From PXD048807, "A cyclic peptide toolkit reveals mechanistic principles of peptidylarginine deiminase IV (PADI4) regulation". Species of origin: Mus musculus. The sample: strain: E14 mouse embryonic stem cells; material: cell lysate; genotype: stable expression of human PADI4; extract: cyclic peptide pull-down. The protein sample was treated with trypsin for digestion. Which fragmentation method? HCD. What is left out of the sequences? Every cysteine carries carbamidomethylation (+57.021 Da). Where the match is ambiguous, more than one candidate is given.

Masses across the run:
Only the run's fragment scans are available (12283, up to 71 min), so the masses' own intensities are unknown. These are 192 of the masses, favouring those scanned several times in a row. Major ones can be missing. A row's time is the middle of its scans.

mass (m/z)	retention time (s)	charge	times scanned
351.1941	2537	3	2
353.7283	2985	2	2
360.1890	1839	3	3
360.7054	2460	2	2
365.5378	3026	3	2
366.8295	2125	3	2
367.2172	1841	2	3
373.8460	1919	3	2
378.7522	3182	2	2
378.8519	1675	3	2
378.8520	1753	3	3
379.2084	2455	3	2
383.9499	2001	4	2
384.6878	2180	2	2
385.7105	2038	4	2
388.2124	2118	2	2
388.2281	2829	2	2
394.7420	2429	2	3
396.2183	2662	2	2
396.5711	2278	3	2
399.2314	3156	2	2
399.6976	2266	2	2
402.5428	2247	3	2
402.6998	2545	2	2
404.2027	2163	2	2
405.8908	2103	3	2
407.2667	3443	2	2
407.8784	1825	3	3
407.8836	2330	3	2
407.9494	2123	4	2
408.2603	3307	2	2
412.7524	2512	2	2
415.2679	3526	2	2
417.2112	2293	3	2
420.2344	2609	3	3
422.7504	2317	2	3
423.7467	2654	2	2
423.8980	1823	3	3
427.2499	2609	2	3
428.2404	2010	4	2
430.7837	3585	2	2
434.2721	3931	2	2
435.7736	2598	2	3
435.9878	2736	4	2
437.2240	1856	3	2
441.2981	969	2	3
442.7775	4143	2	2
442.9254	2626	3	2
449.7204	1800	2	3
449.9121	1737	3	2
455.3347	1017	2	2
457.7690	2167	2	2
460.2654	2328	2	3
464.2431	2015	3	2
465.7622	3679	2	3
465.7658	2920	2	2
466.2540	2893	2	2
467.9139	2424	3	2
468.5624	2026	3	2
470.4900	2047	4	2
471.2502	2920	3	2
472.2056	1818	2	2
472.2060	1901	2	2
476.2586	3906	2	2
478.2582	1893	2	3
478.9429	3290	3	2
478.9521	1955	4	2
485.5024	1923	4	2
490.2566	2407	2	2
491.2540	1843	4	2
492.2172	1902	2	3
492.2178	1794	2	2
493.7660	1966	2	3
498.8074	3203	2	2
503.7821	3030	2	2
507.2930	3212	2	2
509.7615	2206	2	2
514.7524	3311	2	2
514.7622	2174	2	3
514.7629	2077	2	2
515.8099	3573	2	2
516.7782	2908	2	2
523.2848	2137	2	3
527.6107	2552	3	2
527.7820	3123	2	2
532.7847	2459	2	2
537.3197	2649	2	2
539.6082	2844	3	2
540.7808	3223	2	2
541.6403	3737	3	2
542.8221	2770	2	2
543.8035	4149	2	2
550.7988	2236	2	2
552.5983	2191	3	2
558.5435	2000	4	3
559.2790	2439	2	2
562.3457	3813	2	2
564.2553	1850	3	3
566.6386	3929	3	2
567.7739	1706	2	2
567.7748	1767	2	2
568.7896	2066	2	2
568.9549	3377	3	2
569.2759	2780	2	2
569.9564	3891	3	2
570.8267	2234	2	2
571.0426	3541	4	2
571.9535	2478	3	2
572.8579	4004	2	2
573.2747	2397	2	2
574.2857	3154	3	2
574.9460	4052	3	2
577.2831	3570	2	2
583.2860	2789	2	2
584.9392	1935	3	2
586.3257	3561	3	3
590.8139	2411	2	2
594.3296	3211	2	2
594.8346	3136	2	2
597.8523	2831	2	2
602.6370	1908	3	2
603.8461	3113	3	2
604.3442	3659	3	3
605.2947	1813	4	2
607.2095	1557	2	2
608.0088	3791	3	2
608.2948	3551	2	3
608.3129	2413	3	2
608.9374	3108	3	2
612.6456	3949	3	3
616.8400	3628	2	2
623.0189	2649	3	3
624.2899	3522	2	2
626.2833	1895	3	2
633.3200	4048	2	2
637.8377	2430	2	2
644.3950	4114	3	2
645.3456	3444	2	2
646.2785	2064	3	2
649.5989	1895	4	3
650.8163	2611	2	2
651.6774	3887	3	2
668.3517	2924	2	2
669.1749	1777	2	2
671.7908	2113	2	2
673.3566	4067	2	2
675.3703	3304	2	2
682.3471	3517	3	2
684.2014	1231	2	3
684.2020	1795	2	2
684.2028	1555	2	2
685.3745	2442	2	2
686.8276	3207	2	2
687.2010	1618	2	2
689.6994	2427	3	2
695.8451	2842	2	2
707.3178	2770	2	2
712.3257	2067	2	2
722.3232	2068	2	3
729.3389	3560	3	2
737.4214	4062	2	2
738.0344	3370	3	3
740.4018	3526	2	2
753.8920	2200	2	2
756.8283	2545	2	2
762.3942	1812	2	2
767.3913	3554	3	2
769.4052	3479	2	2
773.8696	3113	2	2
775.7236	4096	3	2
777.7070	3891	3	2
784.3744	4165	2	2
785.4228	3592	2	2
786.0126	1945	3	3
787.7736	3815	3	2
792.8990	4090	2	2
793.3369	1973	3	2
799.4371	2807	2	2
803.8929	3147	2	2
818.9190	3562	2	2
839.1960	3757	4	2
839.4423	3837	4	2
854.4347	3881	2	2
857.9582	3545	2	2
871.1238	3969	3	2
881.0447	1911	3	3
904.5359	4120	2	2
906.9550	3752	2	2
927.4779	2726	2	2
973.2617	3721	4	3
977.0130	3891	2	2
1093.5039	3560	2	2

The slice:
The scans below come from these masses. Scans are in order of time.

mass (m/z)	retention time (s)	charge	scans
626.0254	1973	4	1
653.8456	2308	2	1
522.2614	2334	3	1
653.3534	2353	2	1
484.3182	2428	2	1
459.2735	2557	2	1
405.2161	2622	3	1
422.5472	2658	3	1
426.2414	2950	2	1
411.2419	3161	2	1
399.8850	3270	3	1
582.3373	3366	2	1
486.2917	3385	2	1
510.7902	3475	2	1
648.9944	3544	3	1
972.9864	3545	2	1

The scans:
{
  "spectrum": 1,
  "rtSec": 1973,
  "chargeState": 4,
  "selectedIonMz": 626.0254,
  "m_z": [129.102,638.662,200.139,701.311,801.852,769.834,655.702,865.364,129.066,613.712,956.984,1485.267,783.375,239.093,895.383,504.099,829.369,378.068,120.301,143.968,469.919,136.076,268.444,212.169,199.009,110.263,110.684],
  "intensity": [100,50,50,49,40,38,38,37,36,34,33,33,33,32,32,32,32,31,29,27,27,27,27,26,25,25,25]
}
Likeliest peptide: KEEEGQAGAAEM[Oxidation]REQFYHSCK
Chance of being right: 0.60
Fragment annotation: 129.102 -> y1-H2O | 136.076 -> imm. Y | 701.311 -> b6 | 829.369 -> b8 | 865.364 -> y14²⁺ | 895.383 -> b16-H2O²⁺

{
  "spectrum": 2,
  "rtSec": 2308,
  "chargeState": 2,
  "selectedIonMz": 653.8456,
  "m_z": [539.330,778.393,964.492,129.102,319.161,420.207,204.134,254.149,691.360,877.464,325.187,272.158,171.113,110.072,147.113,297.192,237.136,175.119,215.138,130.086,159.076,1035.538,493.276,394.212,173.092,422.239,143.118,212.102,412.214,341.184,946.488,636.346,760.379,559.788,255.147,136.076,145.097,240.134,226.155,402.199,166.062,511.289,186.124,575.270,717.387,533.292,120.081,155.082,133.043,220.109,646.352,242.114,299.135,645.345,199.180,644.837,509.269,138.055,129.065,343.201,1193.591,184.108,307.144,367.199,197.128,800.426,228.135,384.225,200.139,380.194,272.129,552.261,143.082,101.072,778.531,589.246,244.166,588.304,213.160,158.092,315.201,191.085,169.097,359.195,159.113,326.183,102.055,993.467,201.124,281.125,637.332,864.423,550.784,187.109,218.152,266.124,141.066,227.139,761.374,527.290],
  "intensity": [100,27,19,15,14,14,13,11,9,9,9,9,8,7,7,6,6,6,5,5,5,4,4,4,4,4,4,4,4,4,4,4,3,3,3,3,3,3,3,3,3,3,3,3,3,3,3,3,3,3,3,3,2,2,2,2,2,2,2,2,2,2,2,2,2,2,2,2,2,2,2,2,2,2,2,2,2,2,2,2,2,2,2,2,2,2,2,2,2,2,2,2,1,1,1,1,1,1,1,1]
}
Likeliest peptide: LGTASVSGTITN[Deamidated]GK
Chance of being right: 0.99
Fragment annotation: 129.102 -> y1-H2O | 130.086 -> y1-NH3 | 141.066 -> int(GT-H2O) | 143.118 -> a2 | 145.097 -> int(TA-CO) | 147.113 -> y1 | 155.082 -> int(TA-H2O) | 159.076 -> int(GT) | 171.113 -> b2 | 173.092 -> int(TA) | 186.124 -> y2-H2O | 187.109 -> y2-NH3 | 197.128 -> int(TI-H2O) | 204.134 -> y2 | 215.138 -> int(TI) | 244.166 -> a3 | 254.149 -> b3-H2O | 272.158 -> b3 | 315.201 -> a4 | 319.161 -> y3 | 325.187 -> b4-H2O | 343.201 -> b4 | 402.199 -> y4-H2O | 412.214 -> b5-H2O | 420.207 -> y4 | 509.269 -> y11-H2O²⁺ | 511.289 -> b6-H2O | 533.292 -> y5 | 559.788 -> y12-H2O²⁺ | 588.304 -> y13-H2O²⁺ | 644.837 -> precursor-H2O²⁺ | 691.360 -> y7 | 760.379 -> y8-H2O | 761.374 -> y8-NH3 | 778.393 -> y8 | 877.464 -> y9 | 946.488 -> y10-H2O | 964.492 -> y10 | 1035.538 -> y11 | 1193.591 -> y13

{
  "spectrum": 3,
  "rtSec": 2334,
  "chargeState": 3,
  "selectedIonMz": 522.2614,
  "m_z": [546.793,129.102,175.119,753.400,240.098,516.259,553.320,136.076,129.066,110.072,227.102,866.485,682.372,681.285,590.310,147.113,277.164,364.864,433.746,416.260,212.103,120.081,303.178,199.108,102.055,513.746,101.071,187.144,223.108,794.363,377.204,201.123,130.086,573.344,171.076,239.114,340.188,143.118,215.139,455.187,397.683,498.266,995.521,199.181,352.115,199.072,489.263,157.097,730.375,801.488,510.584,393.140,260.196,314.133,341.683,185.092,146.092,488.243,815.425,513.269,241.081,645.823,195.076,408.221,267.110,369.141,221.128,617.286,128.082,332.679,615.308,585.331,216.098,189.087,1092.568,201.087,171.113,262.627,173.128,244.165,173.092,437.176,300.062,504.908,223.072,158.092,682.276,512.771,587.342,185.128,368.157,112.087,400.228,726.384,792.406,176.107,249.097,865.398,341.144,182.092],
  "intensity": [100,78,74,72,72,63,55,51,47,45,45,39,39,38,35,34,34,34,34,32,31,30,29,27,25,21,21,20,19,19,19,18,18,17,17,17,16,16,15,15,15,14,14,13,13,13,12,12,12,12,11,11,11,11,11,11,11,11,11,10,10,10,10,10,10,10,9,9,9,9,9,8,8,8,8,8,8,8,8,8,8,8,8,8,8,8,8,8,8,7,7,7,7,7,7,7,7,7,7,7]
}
Likeliest peptide: QQESPELAEHLQR
Chance of being right: 0.99
Fragment annotation: 101.071 -> a1 | 102.055 -> imm. E | 110.072 -> imm. H | 112.087 -> imm. R-NH3 | 157.097 -> int(SP-CO) | 158.092 -> y1-NH3 | 173.092 -> int(AE-CO) | 175.119 -> y1 | 185.092 -> int(SP) | 185.128 -> int(LA) | 199.108 -> int(PE-CO) | 201.087 -> int(AE) | 227.102 -> int(PE) | 239.114 -> b2-H2O | 240.098 -> b2-NH3 | 249.097 -> int(EH-H2O) | 267.110 -> int(EH) | 277.164 -> y4²⁺ | 303.178 -> y2 | 314.133 -> int(ESP) | 332.679 -> y5-H2O²⁺ | 340.188 -> int(PEL) | 341.683 -> y5²⁺ | 368.157 -> b3-H2O | 369.141 -> b3-NH3 | 377.204 -> y6²⁺ | 416.260 -> y3 | 433.746 -> y7²⁺ | 455.187 -> b4-H2O | 489.263 -> y8-H2O²⁺ | 498.266 -> y8²⁺ | 516.259 -> precursor-H2O³⁺ | 546.793 -> y9²⁺ | 553.320 -> y4 | 590.310 -> y10²⁺ | 645.823 -> y11-H2O²⁺ | 681.285 -> b6-H2O | 753.400 -> y6 | 794.363 -> b7-H2O | 865.398 -> b8-H2O | 866.485 -> y7 | 995.521 -> y8

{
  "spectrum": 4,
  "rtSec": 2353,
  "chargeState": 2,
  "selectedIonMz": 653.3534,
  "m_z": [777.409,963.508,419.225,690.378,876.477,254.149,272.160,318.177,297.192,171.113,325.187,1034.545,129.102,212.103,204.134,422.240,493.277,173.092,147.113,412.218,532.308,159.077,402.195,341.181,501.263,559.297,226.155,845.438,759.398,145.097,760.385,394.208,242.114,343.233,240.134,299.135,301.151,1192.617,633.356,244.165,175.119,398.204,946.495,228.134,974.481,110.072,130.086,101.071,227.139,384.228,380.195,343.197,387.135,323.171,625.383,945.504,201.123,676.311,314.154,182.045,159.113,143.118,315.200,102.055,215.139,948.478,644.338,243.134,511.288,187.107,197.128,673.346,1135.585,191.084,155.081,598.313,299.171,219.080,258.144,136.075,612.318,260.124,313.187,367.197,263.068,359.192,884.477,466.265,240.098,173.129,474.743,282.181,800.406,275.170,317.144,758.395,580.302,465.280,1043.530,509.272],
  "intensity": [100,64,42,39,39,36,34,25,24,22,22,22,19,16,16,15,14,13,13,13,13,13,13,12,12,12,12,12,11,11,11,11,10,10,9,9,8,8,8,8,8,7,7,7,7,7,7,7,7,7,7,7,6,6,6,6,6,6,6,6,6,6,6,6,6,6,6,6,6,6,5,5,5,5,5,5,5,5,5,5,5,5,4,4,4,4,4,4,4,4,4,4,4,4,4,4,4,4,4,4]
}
Against scan 2, this peptide measures about 0.98 Da lighter. Shared peaks include that scan's b2, b3, b4, y1 and y2. Shifted by that mass: scan 2's y3 to 318.177, y4 to 419.225, y5 to 532.308, y7 to 690.378, y8 to 777.409.
Likeliest peptide: LGTASVSGTITNGK
Chance of being right: 0.99
Fragment annotation: 129.102 -> y1-H2O | 130.086 -> y1-NH3 | 143.118 -> a2 | 145.097 -> int(TA-CO) | 147.113 -> y1 | 155.081 -> int(TA-H2O) | 159.077 -> int(GT) | 171.113 -> b2 | 173.092 -> int(TA) | 187.107 -> y2-NH3 | 197.128 -> int(TI-H2O) | 204.134 -> y2 | 215.139 -> int(TI) | 240.134 -> int(ASV-H2O) | 242.114 -> int(TAS-H2O) | 244.165 -> a3 | 254.149 -> b3-H2O | 258.144 -> int(ASV) | 260.124 -> int(TAS) | 272.160 -> b3 | 301.151 -> y3-NH3 | 315.200 -> a4 | 317.144 -> int(GTAS) | 318.177 -> y3 | 325.187 -> b4-H2O | 343.197 -> b4 | 359.192 -> int(TASV) | 402.195 -> y4-NH3 | 412.218 -> b5-H2O | 419.225 -> y4 | 511.288 -> b6-H2O | 532.308 -> y5 | 559.297 -> y12-H2O²⁺ | 598.313 -> b7-H2O | 633.356 -> y6 | 673.346 -> b8 | 690.378 -> y7 | 759.398 -> y8-H2O | 760.385 -> y8-NH3 | 777.409 -> y8 | 876.477 -> y9 | 945.504 -> y10-H2O | 963.508 -> y10 | 1034.545 -> y11 | 1135.585 -> y12 | 1192.617 -> y13

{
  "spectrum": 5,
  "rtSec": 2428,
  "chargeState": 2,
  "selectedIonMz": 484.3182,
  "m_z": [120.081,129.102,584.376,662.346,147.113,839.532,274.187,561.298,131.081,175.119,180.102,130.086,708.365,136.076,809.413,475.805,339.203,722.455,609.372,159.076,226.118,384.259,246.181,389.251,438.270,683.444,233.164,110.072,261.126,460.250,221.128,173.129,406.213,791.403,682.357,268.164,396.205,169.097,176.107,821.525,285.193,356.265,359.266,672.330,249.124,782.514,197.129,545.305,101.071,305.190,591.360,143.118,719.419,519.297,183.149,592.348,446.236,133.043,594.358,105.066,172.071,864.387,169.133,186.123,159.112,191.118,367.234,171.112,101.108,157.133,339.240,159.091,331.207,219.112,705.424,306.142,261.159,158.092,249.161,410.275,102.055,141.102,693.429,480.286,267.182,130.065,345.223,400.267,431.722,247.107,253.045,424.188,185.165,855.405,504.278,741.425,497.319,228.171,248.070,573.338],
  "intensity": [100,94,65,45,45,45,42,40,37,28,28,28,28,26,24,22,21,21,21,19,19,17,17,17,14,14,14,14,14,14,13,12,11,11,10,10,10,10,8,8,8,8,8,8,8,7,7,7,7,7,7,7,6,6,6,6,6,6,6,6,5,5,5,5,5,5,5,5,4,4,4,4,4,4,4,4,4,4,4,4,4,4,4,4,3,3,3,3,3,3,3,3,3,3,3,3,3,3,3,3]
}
Likeliest peptide: KGVVPQLVK
Chance of being right: 0.99
Fragment annotation: 101.071 -> imm. Q | 101.108 -> a1 | 129.102 -> y1-H2O | 130.086 -> y1-NH3 | 147.113 -> y1 | 169.097 -> b2-NH3 | 186.123 -> b2 | 228.171 -> y2-H2O | 246.181 -> y2 | 267.182 -> b3-H2O | 268.164 -> b3-NH3 | 285.193 -> b3 | 305.190 -> b6²⁺ | 339.203 -> int(PQL) | 356.265 -> a4 | 359.266 -> y3 | 367.234 -> b4-NH3 | 384.259 -> b4 | 438.270 -> int(VPQL) | 475.805 -> precursor-NH3²⁺ | 584.376 -> y5 | 591.360 -> b6-H2O | 592.348 -> b6-NH3 | 609.372 -> b6 | 683.444 -> y6 | 705.424 -> b7-NH3 | 722.455 -> b7 | 782.514 -> y7 | 821.525 -> b8 | 839.532 -> y8

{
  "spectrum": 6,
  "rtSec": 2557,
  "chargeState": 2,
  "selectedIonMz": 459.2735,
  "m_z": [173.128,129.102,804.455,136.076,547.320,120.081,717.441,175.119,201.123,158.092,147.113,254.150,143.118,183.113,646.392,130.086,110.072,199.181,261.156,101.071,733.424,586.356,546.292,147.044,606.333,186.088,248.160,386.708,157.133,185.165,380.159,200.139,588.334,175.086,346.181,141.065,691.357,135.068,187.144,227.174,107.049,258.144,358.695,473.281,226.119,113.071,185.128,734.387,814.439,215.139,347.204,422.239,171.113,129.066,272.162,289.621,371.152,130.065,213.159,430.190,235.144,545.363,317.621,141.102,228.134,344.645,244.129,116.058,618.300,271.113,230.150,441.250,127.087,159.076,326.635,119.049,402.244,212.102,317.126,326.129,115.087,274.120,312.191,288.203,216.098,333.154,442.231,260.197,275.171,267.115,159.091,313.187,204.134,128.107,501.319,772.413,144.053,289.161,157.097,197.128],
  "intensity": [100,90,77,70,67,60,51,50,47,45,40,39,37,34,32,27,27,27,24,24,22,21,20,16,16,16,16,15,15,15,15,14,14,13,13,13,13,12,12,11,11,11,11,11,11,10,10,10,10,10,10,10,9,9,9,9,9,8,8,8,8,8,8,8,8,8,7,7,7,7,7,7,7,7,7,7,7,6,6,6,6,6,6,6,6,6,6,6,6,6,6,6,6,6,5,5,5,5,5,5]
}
Likeliest peptide: ISAVSLATR
Chance of being right: 0.98
Fragment annotation: 158.092 -> y1-NH3 | 173.128 -> a2 | 175.119 -> y1 | 183.113 -> b2-H2O | 201.123 -> b2 | 254.150 -> b3-H2O | 258.144 -> int(SAV) | 272.162 -> b3 | 347.204 -> y3 | 547.320 -> y5 | 646.392 -> y6 | 804.455 -> y8

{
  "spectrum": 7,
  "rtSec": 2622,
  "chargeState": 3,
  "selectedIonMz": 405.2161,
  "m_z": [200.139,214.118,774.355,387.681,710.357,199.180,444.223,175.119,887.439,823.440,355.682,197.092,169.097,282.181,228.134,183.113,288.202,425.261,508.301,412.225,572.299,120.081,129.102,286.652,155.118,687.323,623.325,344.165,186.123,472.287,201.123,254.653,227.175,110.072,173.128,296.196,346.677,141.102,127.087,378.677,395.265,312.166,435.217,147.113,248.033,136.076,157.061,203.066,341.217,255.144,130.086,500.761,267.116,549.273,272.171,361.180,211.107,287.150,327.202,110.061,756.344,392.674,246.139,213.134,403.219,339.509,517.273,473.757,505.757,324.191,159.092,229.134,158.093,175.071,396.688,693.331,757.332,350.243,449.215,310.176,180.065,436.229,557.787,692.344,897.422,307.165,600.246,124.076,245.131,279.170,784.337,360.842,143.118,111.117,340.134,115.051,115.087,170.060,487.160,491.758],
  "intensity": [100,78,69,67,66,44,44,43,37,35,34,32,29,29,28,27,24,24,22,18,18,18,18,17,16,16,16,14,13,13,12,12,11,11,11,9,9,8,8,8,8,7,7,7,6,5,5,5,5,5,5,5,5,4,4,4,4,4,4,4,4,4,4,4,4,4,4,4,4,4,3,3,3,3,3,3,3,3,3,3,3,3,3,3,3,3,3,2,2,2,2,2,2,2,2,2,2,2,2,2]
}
Likeliest peptide: VNILSDM[Oxidation]HLR
Chance of being right: 0.99
Fragment annotation: 110.072 -> imm. H | 158.093 -> y1-NH3 | 173.128 -> int(LS-CO) | 175.071 -> int(SD-CO) | 175.119 -> y1 | 183.113 -> int(LS-H2O) | 186.123 -> a2 | 197.092 -> b2-NH3 | 199.180 -> int(IL-CO) | 200.139 -> int(NI-CO) | 201.123 -> int(LS) | 203.066 -> int(SD) | 213.134 -> y3²⁺ | 214.118 -> b2 | 227.175 -> int(IL) | 228.134 -> int(NI) | 254.653 -> y4-CH4SO²⁺ | 286.652 -> y4²⁺ | 288.202 -> y2 | 310.176 -> b3-NH3 | 312.166 -> y5-CH4SO²⁺ | 327.202 -> b3 | 341.217 -> int(NIL) | 344.165 -> y5²⁺ | 355.682 -> y6-CH4SO²⁺ | 378.677 -> y6-H2O²⁺ | 387.681 -> y6²⁺ | 412.225 -> y7-CH4SO²⁺ | 425.261 -> y3 | 435.217 -> y7-H2O²⁺ | 444.223 -> y7²⁺ | 487.160 -> int(SDM[Oxidation]H) | 491.758 -> y8-H2O²⁺ | 500.761 -> y8²⁺ | 508.301 -> y4-CH4SO | 549.273 -> y9-NH3²⁺ | 557.787 -> y9²⁺ | 572.299 -> y4 | 623.325 -> y5-CH4SO | 687.323 -> y5 | 710.357 -> y6-CH4SO | 756.344 -> y6-H2O | 757.332 -> y6-NH3 | 774.355 -> y6 | 823.440 -> y7-CH4SO | 887.439 -> y7

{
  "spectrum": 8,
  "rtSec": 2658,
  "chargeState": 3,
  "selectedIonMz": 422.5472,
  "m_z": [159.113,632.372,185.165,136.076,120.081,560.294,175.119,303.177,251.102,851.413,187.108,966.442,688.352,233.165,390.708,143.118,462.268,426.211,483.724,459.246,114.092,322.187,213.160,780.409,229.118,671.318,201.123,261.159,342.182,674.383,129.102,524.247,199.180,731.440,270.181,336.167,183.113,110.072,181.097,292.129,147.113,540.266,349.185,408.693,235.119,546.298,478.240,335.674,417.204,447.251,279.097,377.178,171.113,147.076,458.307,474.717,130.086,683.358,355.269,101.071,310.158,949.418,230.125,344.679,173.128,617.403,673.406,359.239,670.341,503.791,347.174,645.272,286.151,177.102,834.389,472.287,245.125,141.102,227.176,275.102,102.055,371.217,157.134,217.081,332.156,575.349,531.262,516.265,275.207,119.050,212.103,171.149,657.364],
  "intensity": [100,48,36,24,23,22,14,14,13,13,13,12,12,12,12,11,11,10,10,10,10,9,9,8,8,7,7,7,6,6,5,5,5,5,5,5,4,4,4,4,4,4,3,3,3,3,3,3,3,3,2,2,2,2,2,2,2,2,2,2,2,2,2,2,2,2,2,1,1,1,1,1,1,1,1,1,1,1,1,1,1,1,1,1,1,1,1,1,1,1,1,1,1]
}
Likeliest peptide: SVIDYQTHFR
Chance of being right: 0.99
Fragment annotation: 101.071 -> imm. Q | 110.072 -> imm. H | 120.081 -> imm. F | 136.076 -> imm. Y | 159.113 -> a2 | 175.119 -> y1 | 185.165 -> int(VI-CO) | 187.108 -> b2 | 201.123 -> int(ID-CO) | 213.160 -> int(VI) | 229.118 -> int(ID) | 230.125 -> y3²⁺ | 251.102 -> int(DY-CO) | 279.097 -> int(DY) | 292.129 -> int(YQ) | 322.187 -> y2 | 335.674 -> y5-H2O²⁺ | 336.167 -> y5-NH3²⁺ | 344.679 -> y5²⁺ | 417.204 -> y6-H2O²⁺ | 426.211 -> y6²⁺ | 459.246 -> y3 | 474.717 -> y7-H2O²⁺ | 483.724 -> y7²⁺ | 531.262 -> y8-H2O²⁺ | 540.266 -> y8²⁺ | 560.294 -> y4 | 670.341 -> y5-H2O | 671.318 -> y5-NH3 | 688.352 -> y5 | 834.389 -> y6-NH3 | 851.413 -> y6 | 949.418 -> y7-NH3 | 966.442 -> y7

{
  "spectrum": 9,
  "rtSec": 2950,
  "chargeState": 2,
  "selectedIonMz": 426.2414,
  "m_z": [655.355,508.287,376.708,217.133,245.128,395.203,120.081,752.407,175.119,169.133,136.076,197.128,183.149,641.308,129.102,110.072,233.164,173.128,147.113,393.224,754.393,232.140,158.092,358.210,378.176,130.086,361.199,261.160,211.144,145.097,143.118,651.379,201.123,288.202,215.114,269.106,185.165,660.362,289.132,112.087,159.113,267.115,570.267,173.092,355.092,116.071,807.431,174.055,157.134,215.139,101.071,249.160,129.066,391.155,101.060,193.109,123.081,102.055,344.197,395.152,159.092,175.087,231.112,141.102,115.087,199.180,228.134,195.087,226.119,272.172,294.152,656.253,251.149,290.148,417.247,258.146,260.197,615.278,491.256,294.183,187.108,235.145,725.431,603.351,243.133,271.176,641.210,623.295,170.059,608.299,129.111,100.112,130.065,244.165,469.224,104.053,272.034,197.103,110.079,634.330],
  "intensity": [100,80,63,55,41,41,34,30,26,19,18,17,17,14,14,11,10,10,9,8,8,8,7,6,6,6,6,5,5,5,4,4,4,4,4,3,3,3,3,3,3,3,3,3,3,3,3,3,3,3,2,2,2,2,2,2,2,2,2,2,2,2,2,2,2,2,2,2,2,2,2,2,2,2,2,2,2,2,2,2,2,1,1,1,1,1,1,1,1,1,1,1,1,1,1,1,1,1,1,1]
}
Likeliest peptide: VPFIYGR
Chance of being right: 0.99
Fragment annotation: 112.087 -> imm. R-NH3 | 120.081 -> imm. F | 136.076 -> imm. Y | 158.092 -> y1-NH3 | 169.133 -> a2 | 175.119 -> y1 | 197.128 -> b2 | 215.114 -> y2-NH3 | 217.133 -> int(PF-CO) | 232.140 -> y2 | 233.164 -> int(FI-CO) | 245.128 -> int(PF) | 261.160 -> int(FI) | 344.197 -> b3 | 358.210 -> int(PFI) | 376.708 -> y6²⁺ | 378.176 -> y3-NH3 | 395.203 -> y3 | 491.256 -> y4-NH3 | 508.287 -> y4 | 655.355 -> y5 | 752.407 -> y6

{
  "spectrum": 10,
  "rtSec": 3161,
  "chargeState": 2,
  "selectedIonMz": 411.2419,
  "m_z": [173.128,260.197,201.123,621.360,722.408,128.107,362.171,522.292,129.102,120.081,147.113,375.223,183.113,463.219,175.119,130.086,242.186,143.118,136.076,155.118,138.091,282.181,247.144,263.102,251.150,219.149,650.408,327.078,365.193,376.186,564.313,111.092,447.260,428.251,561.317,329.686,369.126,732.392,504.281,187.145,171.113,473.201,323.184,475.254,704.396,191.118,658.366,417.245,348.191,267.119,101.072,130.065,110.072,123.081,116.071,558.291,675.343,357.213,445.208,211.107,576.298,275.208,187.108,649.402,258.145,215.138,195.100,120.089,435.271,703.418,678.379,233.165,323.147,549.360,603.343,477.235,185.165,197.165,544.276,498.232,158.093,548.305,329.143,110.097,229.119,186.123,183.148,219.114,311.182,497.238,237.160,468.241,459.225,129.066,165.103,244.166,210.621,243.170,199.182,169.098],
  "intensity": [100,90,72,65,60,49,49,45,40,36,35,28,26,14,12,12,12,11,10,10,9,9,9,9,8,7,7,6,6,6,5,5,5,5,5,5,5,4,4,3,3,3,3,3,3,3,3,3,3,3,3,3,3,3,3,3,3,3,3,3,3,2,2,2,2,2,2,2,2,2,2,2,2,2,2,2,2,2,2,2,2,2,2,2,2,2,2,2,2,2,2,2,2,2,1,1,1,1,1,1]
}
Likeliest peptide: VTVFDLK
Chance of being right: 0.99
Fragment annotation: 120.081 -> imm. F | 129.102 -> y1-H2O | 130.086 -> y1-NH3 | 147.113 -> y1 | 173.128 -> a2 | 183.113 -> b2-H2O | 201.123 -> b2 | 219.149 -> int(VF-CO) | 229.119 -> int(DL) | 242.186 -> y2-H2O | 243.170 -> y2-NH3 | 247.144 -> int(VF) | 260.197 -> y2 | 263.102 -> int(FD) | 282.181 -> b3-H2O | 311.182 -> y5²⁺ | 348.191 -> int(TVF) | 357.213 -> y3-H2O | 362.171 -> int(VFD) | 375.223 -> y3 | 376.186 -> int(FDL) | 447.260 -> b4 | 463.219 -> int(TVFD) | 475.254 -> int(VFDL) | 504.281 -> y4-H2O | 522.292 -> y4 | 544.276 -> b5-H2O | 621.360 -> y5 | 704.396 -> y6-H2O | 722.408 -> y6

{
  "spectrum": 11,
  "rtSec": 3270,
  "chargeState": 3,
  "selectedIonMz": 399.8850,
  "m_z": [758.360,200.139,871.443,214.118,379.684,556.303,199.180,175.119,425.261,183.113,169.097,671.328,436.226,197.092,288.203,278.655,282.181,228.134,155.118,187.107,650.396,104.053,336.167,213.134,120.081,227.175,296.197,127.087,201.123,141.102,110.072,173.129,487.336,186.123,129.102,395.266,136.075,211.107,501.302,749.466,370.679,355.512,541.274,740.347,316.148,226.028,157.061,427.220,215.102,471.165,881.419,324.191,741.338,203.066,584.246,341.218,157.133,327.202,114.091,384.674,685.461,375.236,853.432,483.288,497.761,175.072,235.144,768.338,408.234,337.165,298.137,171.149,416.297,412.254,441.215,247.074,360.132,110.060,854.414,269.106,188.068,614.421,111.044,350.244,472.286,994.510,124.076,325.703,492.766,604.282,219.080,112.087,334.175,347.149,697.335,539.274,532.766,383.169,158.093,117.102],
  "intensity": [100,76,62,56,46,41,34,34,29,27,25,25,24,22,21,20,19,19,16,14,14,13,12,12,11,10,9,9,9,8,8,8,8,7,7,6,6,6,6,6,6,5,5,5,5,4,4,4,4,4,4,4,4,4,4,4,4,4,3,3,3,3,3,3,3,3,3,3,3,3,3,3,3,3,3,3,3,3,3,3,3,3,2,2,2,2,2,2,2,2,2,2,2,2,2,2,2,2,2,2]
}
Relative to scan 7, this peptide measures about 15.99 Da lighter. The peaks in common include scan 7's b2, b3, y1, y2, y3 and y3²⁺. Moved by the same mass, divided by the ion's charge: scan 7's y4 to 556.303, y4²⁺ to 278.655, y5 to 671.328, y5²⁺ to 336.167, y6 to 758.360.
Likeliest peptide: VNILSDMHLR
Chance of being right: 0.99
Fragment annotation: 104.053 -> imm. M | 110.072 -> imm. H | 112.087 -> imm. R-NH3 | 158.093 -> y1-NH3 | 173.129 -> int(LS-CO) | 175.072 -> int(SD-CO) | 175.119 -> y1 | 183.113 -> int(LS-H2O) | 186.123 -> a2 | 197.092 -> b2-NH3 | 199.180 -> int(IL-CO) | 200.139 -> int(NI-CO) | 201.123 -> int(LS) | 203.066 -> int(SD) | 213.134 -> y3²⁺ | 214.118 -> b2 | 219.080 -> int(DM-CO) | 227.175 -> int(IL) | 228.134 -> int(NI) | 247.074 -> int(DM) | 269.106 -> int(MH) | 278.655 -> y4²⁺ | 288.203 -> y2 | 298.137 -> int(LSD-H2O) | 316.148 -> int(LSD) | 327.202 -> b3 | 336.167 -> y5²⁺ | 341.218 -> int(NIL) | 370.679 -> y6-H2O²⁺ | 379.684 -> y6²⁺ | 408.234 -> y3-NH3 | 425.261 -> y3 | 427.220 -> y7-H2O²⁺ | 436.226 -> y7²⁺ | 471.165 -> int(SDMH) | 492.766 -> y8²⁺ | 539.274 -> y4-NH3 | 541.274 -> y9-NH3²⁺ | 556.303 -> y4 | 671.328 -> y5 | 740.347 -> y6-H2O | 741.338 -> y6-NH3 | 758.360 -> y6 | 853.432 -> y7-H2O | 854.414 -> y7-NH3 | 871.443 -> y7

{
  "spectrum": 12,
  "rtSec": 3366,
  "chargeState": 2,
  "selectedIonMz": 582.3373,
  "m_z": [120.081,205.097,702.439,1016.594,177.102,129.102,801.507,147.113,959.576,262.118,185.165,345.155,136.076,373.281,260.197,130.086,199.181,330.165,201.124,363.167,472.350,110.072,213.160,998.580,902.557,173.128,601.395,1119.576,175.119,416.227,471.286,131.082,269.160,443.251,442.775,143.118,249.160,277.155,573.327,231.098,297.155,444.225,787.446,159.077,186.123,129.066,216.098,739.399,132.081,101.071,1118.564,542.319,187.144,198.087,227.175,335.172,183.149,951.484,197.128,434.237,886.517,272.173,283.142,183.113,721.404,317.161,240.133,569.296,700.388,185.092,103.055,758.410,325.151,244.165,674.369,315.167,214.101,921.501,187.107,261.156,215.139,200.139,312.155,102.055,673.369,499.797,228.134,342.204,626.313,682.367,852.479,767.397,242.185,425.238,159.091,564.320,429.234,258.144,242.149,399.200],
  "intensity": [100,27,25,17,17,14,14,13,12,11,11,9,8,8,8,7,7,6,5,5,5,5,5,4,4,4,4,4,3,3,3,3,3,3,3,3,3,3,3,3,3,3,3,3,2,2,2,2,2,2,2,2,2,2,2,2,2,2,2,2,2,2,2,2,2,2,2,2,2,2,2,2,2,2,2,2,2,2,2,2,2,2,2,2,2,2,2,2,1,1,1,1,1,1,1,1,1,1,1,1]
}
Likeliest peptide: FGGTVTEVLLK
Chance of being right: 0.99
Fragment annotation: 102.055 -> imm. E | 120.081 -> imm. F | 129.102 -> y1-H2O | 130.086 -> y1-NH3 | 131.082 -> int(GT-CO) | 147.113 -> y1 | 159.077 -> int(GT) | 173.128 -> int(TV-CO) | 177.102 -> a2 | 183.113 -> int(TV-H2O) | 185.165 -> int(VL-CO) | 198.087 -> int(GGT-H2O) | 199.181 -> int(LL-CO) | 201.124 -> int(TV) | 205.097 -> b2 | 213.160 -> int(VL) | 216.098 -> int(GGT) | 227.175 -> int(LL) | 231.098 -> int(TE) | 240.133 -> int(GTV-H2O) | 242.185 -> y2-H2O | 258.144 -> int(GTV) | 260.197 -> y2 | 262.118 -> b3 | 312.155 -> int(VTE-H2O) | 315.167 -> int(GGTV) | 330.165 -> int(VTE) | 335.172 -> a4 | 342.204 -> int(EVL) | 345.155 -> b4-H2O | 363.167 -> b4 | 373.281 -> y3 | 429.234 -> int(VTEV) | 442.775 -> y8-H2O²⁺ | 443.251 -> int(TEVL) | 444.225 -> b5-H2O | 471.286 -> y9-H2O²⁺ | 472.350 -> y4 | 499.797 -> y10-H2O²⁺ | 573.327 -> precursor-H2O²⁺ | 601.395 -> y5 | 702.439 -> y6 | 801.507 -> y7 | 902.557 -> y8 | 959.576 -> y9 | 998.580 -> y10-H2O | 1016.594 -> y10

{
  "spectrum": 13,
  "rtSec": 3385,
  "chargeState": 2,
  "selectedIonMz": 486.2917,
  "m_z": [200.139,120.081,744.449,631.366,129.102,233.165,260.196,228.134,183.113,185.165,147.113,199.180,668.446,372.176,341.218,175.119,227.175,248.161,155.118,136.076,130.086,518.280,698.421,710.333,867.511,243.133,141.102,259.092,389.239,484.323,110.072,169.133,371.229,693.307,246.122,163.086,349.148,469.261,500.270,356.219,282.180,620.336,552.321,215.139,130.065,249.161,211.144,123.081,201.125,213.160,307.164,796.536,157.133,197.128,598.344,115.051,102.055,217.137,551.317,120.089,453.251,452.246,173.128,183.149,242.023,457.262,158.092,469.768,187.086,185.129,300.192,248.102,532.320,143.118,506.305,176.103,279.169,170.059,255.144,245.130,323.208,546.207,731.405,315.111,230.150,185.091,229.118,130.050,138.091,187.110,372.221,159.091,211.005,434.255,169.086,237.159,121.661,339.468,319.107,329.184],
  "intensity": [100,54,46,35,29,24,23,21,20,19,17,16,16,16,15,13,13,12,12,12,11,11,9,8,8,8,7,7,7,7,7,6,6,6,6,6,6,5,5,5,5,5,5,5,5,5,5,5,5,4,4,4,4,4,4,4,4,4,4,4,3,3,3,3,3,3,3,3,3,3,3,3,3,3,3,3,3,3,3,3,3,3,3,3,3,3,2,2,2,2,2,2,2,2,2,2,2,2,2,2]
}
Likeliest peptide: NLLLEEIK
Chance of being right: 0.99
Fragment annotation: 102.055 -> imm. E | 129.102 -> y1-H2O | 130.086 -> y1-NH3 | 147.113 -> y1 | 200.139 -> a2 | 228.134 -> b2 | 260.196 -> y2 | 323.208 -> b3-H2O | 341.218 -> b3 | 356.219 -> int(LLE) | 371.229 -> y3-H2O | 372.176 -> int(LEE) | 389.239 -> y3 | 500.270 -> y4-H2O | 518.280 -> y4 | 631.366 -> y5 | 744.449 -> y6

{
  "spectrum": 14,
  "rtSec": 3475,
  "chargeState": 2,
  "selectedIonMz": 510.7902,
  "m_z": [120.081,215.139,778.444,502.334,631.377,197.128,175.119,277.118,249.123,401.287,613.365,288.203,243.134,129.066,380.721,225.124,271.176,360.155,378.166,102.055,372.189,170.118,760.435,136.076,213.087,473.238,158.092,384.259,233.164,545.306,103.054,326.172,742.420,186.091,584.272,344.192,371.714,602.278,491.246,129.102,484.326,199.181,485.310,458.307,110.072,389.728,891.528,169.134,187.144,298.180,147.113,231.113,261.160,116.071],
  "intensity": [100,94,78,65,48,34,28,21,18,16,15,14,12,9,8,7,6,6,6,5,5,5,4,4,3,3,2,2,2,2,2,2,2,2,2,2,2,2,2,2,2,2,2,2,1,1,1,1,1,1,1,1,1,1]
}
Likeliest peptide: EIFETLIR
Chance of being right: 0.99
Fragment annotation: 102.055 -> a1 | 120.081 -> imm. F | 158.092 -> y1-NH3 | 175.119 -> y1 | 215.139 -> a2 | 225.124 -> b2-H2O | 233.164 -> int(IF-CO) | 243.134 -> b2 | 249.123 -> int(FE-CO) | 261.160 -> int(IF) | 271.176 -> y2-NH3 | 277.118 -> int(FE) | 288.203 -> y2 | 360.155 -> int(FET-H2O) | 372.189 -> b3-H2O | 378.166 -> int(FET) | 380.721 -> y6-H2O²⁺ | 384.259 -> y3-NH3 | 389.728 -> y6²⁺ | 401.287 -> y3 | 484.326 -> y4-H2O | 485.310 -> y4-NH3 | 491.246 -> int(IFET) | 502.334 -> y4 | 602.278 -> b5-H2O | 613.365 -> y5-H2O | 631.377 -> y5 | 760.435 -> y6-H2O | 778.444 -> y6 | 891.528 -> y7

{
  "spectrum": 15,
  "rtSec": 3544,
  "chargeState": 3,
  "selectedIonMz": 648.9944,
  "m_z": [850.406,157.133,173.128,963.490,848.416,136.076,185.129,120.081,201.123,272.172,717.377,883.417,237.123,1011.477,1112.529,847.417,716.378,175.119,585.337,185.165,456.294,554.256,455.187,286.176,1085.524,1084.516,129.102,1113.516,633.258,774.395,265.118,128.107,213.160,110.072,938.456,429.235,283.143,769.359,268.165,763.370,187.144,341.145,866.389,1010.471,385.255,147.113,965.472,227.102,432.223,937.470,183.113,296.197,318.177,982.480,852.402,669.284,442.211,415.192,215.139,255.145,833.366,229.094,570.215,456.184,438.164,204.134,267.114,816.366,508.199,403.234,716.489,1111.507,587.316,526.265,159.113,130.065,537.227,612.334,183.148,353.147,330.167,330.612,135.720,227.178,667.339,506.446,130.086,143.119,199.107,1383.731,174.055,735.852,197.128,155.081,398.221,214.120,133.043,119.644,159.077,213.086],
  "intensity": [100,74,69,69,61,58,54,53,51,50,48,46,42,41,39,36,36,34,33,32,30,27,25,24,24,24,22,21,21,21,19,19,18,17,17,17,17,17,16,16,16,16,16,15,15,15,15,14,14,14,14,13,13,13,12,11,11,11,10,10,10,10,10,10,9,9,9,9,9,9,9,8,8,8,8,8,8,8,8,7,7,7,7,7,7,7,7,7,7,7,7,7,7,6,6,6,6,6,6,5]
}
Likeliest peptide: VTIDPENNVISIW[Dioxidation]NNGK
Chance of being right: 0.90
Fragment annotation: 129.102 -> y1-H2O | 130.086 -> y1-NH3 | 147.113 -> y1 | 173.128 -> a2 | 183.113 -> b2-H2O | 201.123 -> b2 | 204.134 -> y2 | 296.197 -> b3-H2O | 318.177 -> y3 | 330.167 -> int(TID) | 341.145 -> int(PEN) | 415.192 -> y4-NH3 | 429.235 -> b4 | 432.223 -> y4 | 455.187 -> int(PENN) | 554.256 -> int(PENNV) | 633.258 -> y5-NH3 | 667.339 -> int(PENNVI) | 763.370 -> y6 | 850.406 -> y7 | 866.389 -> b8-NH3 | 883.417 -> b8 | 963.490 -> y8 | 982.480 -> b9

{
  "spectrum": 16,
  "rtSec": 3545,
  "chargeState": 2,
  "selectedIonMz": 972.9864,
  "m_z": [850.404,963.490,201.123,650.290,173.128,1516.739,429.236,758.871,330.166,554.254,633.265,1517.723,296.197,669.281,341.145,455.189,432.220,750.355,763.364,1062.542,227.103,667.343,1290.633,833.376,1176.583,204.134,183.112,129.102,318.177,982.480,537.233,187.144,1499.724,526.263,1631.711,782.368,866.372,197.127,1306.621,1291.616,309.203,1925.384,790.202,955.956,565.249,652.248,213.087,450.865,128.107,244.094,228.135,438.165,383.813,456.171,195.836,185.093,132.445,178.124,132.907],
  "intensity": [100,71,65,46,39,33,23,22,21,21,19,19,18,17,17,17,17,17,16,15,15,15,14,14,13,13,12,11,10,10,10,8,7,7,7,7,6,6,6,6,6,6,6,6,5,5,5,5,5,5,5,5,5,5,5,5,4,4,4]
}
The same neutral mass as scan 15, in a different charge state and at about the same time. Shared peaks include scan 15's b4, b9, y2, y3, y4, y6, y7 and y8.
Likeliest peptide: VTIDPENNVISIW[Dioxidation]NNGK
Chance of being right: 0.90
Fragment annotation: 129.102 -> y1-H2O | 173.128 -> a2 | 183.112 -> b2-H2O | 185.093 -> int(DP-CO) | 201.123 -> b2 | 204.134 -> y2 | 213.087 -> int(DP) | 227.103 -> int(PE) | 244.094 -> int(EN) | 296.197 -> b3-H2O | 318.177 -> y3 | 330.166 -> int(TID) | 341.145 -> int(PEN) | 429.236 -> b4 | 432.220 -> y4 | 455.189 -> int(PENN) | 456.171 -> int(DPEN) | 554.254 -> int(PENNV) | 633.265 -> y5-NH3 | 650.290 -> y5 | 667.343 -> int(PENNVI) | 750.355 -> y13-NH3²⁺ | 758.871 -> y13²⁺ | 763.364 -> y6 | 833.376 -> y7-NH3 | 850.404 -> y7 | 963.490 -> y8 | 982.480 -> b9 | 1290.633 -> y11 | 1499.724 -> y13-NH3 | 1516.739 -> y13

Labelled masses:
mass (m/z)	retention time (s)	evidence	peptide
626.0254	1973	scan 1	KEEEGQAGAAEM[Oxidation]REQFYHSCK (uncertain)
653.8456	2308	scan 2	LGTASVSGTITN[Deamidated]GK
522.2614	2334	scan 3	QQESPELAEHLQR
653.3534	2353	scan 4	LGTASVSGTITNGK
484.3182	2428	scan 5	KGVVPQLVK
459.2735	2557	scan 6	ISAVSLATR
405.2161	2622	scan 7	VNILSDM[Oxidation]HLR
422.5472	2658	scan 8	SVIDYQTHFR
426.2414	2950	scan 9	VPFIYGR
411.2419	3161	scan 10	VTVFDLK
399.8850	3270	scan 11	VNILSDMHLR
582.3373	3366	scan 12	FGGTVTEVLLK
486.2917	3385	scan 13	NLLLEEIK
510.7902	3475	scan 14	EIFETLIR
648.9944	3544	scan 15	VTIDPENNVISIW[Dioxidation]NNGK
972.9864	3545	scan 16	VTIDPENNVISIW[Dioxidation]NNGK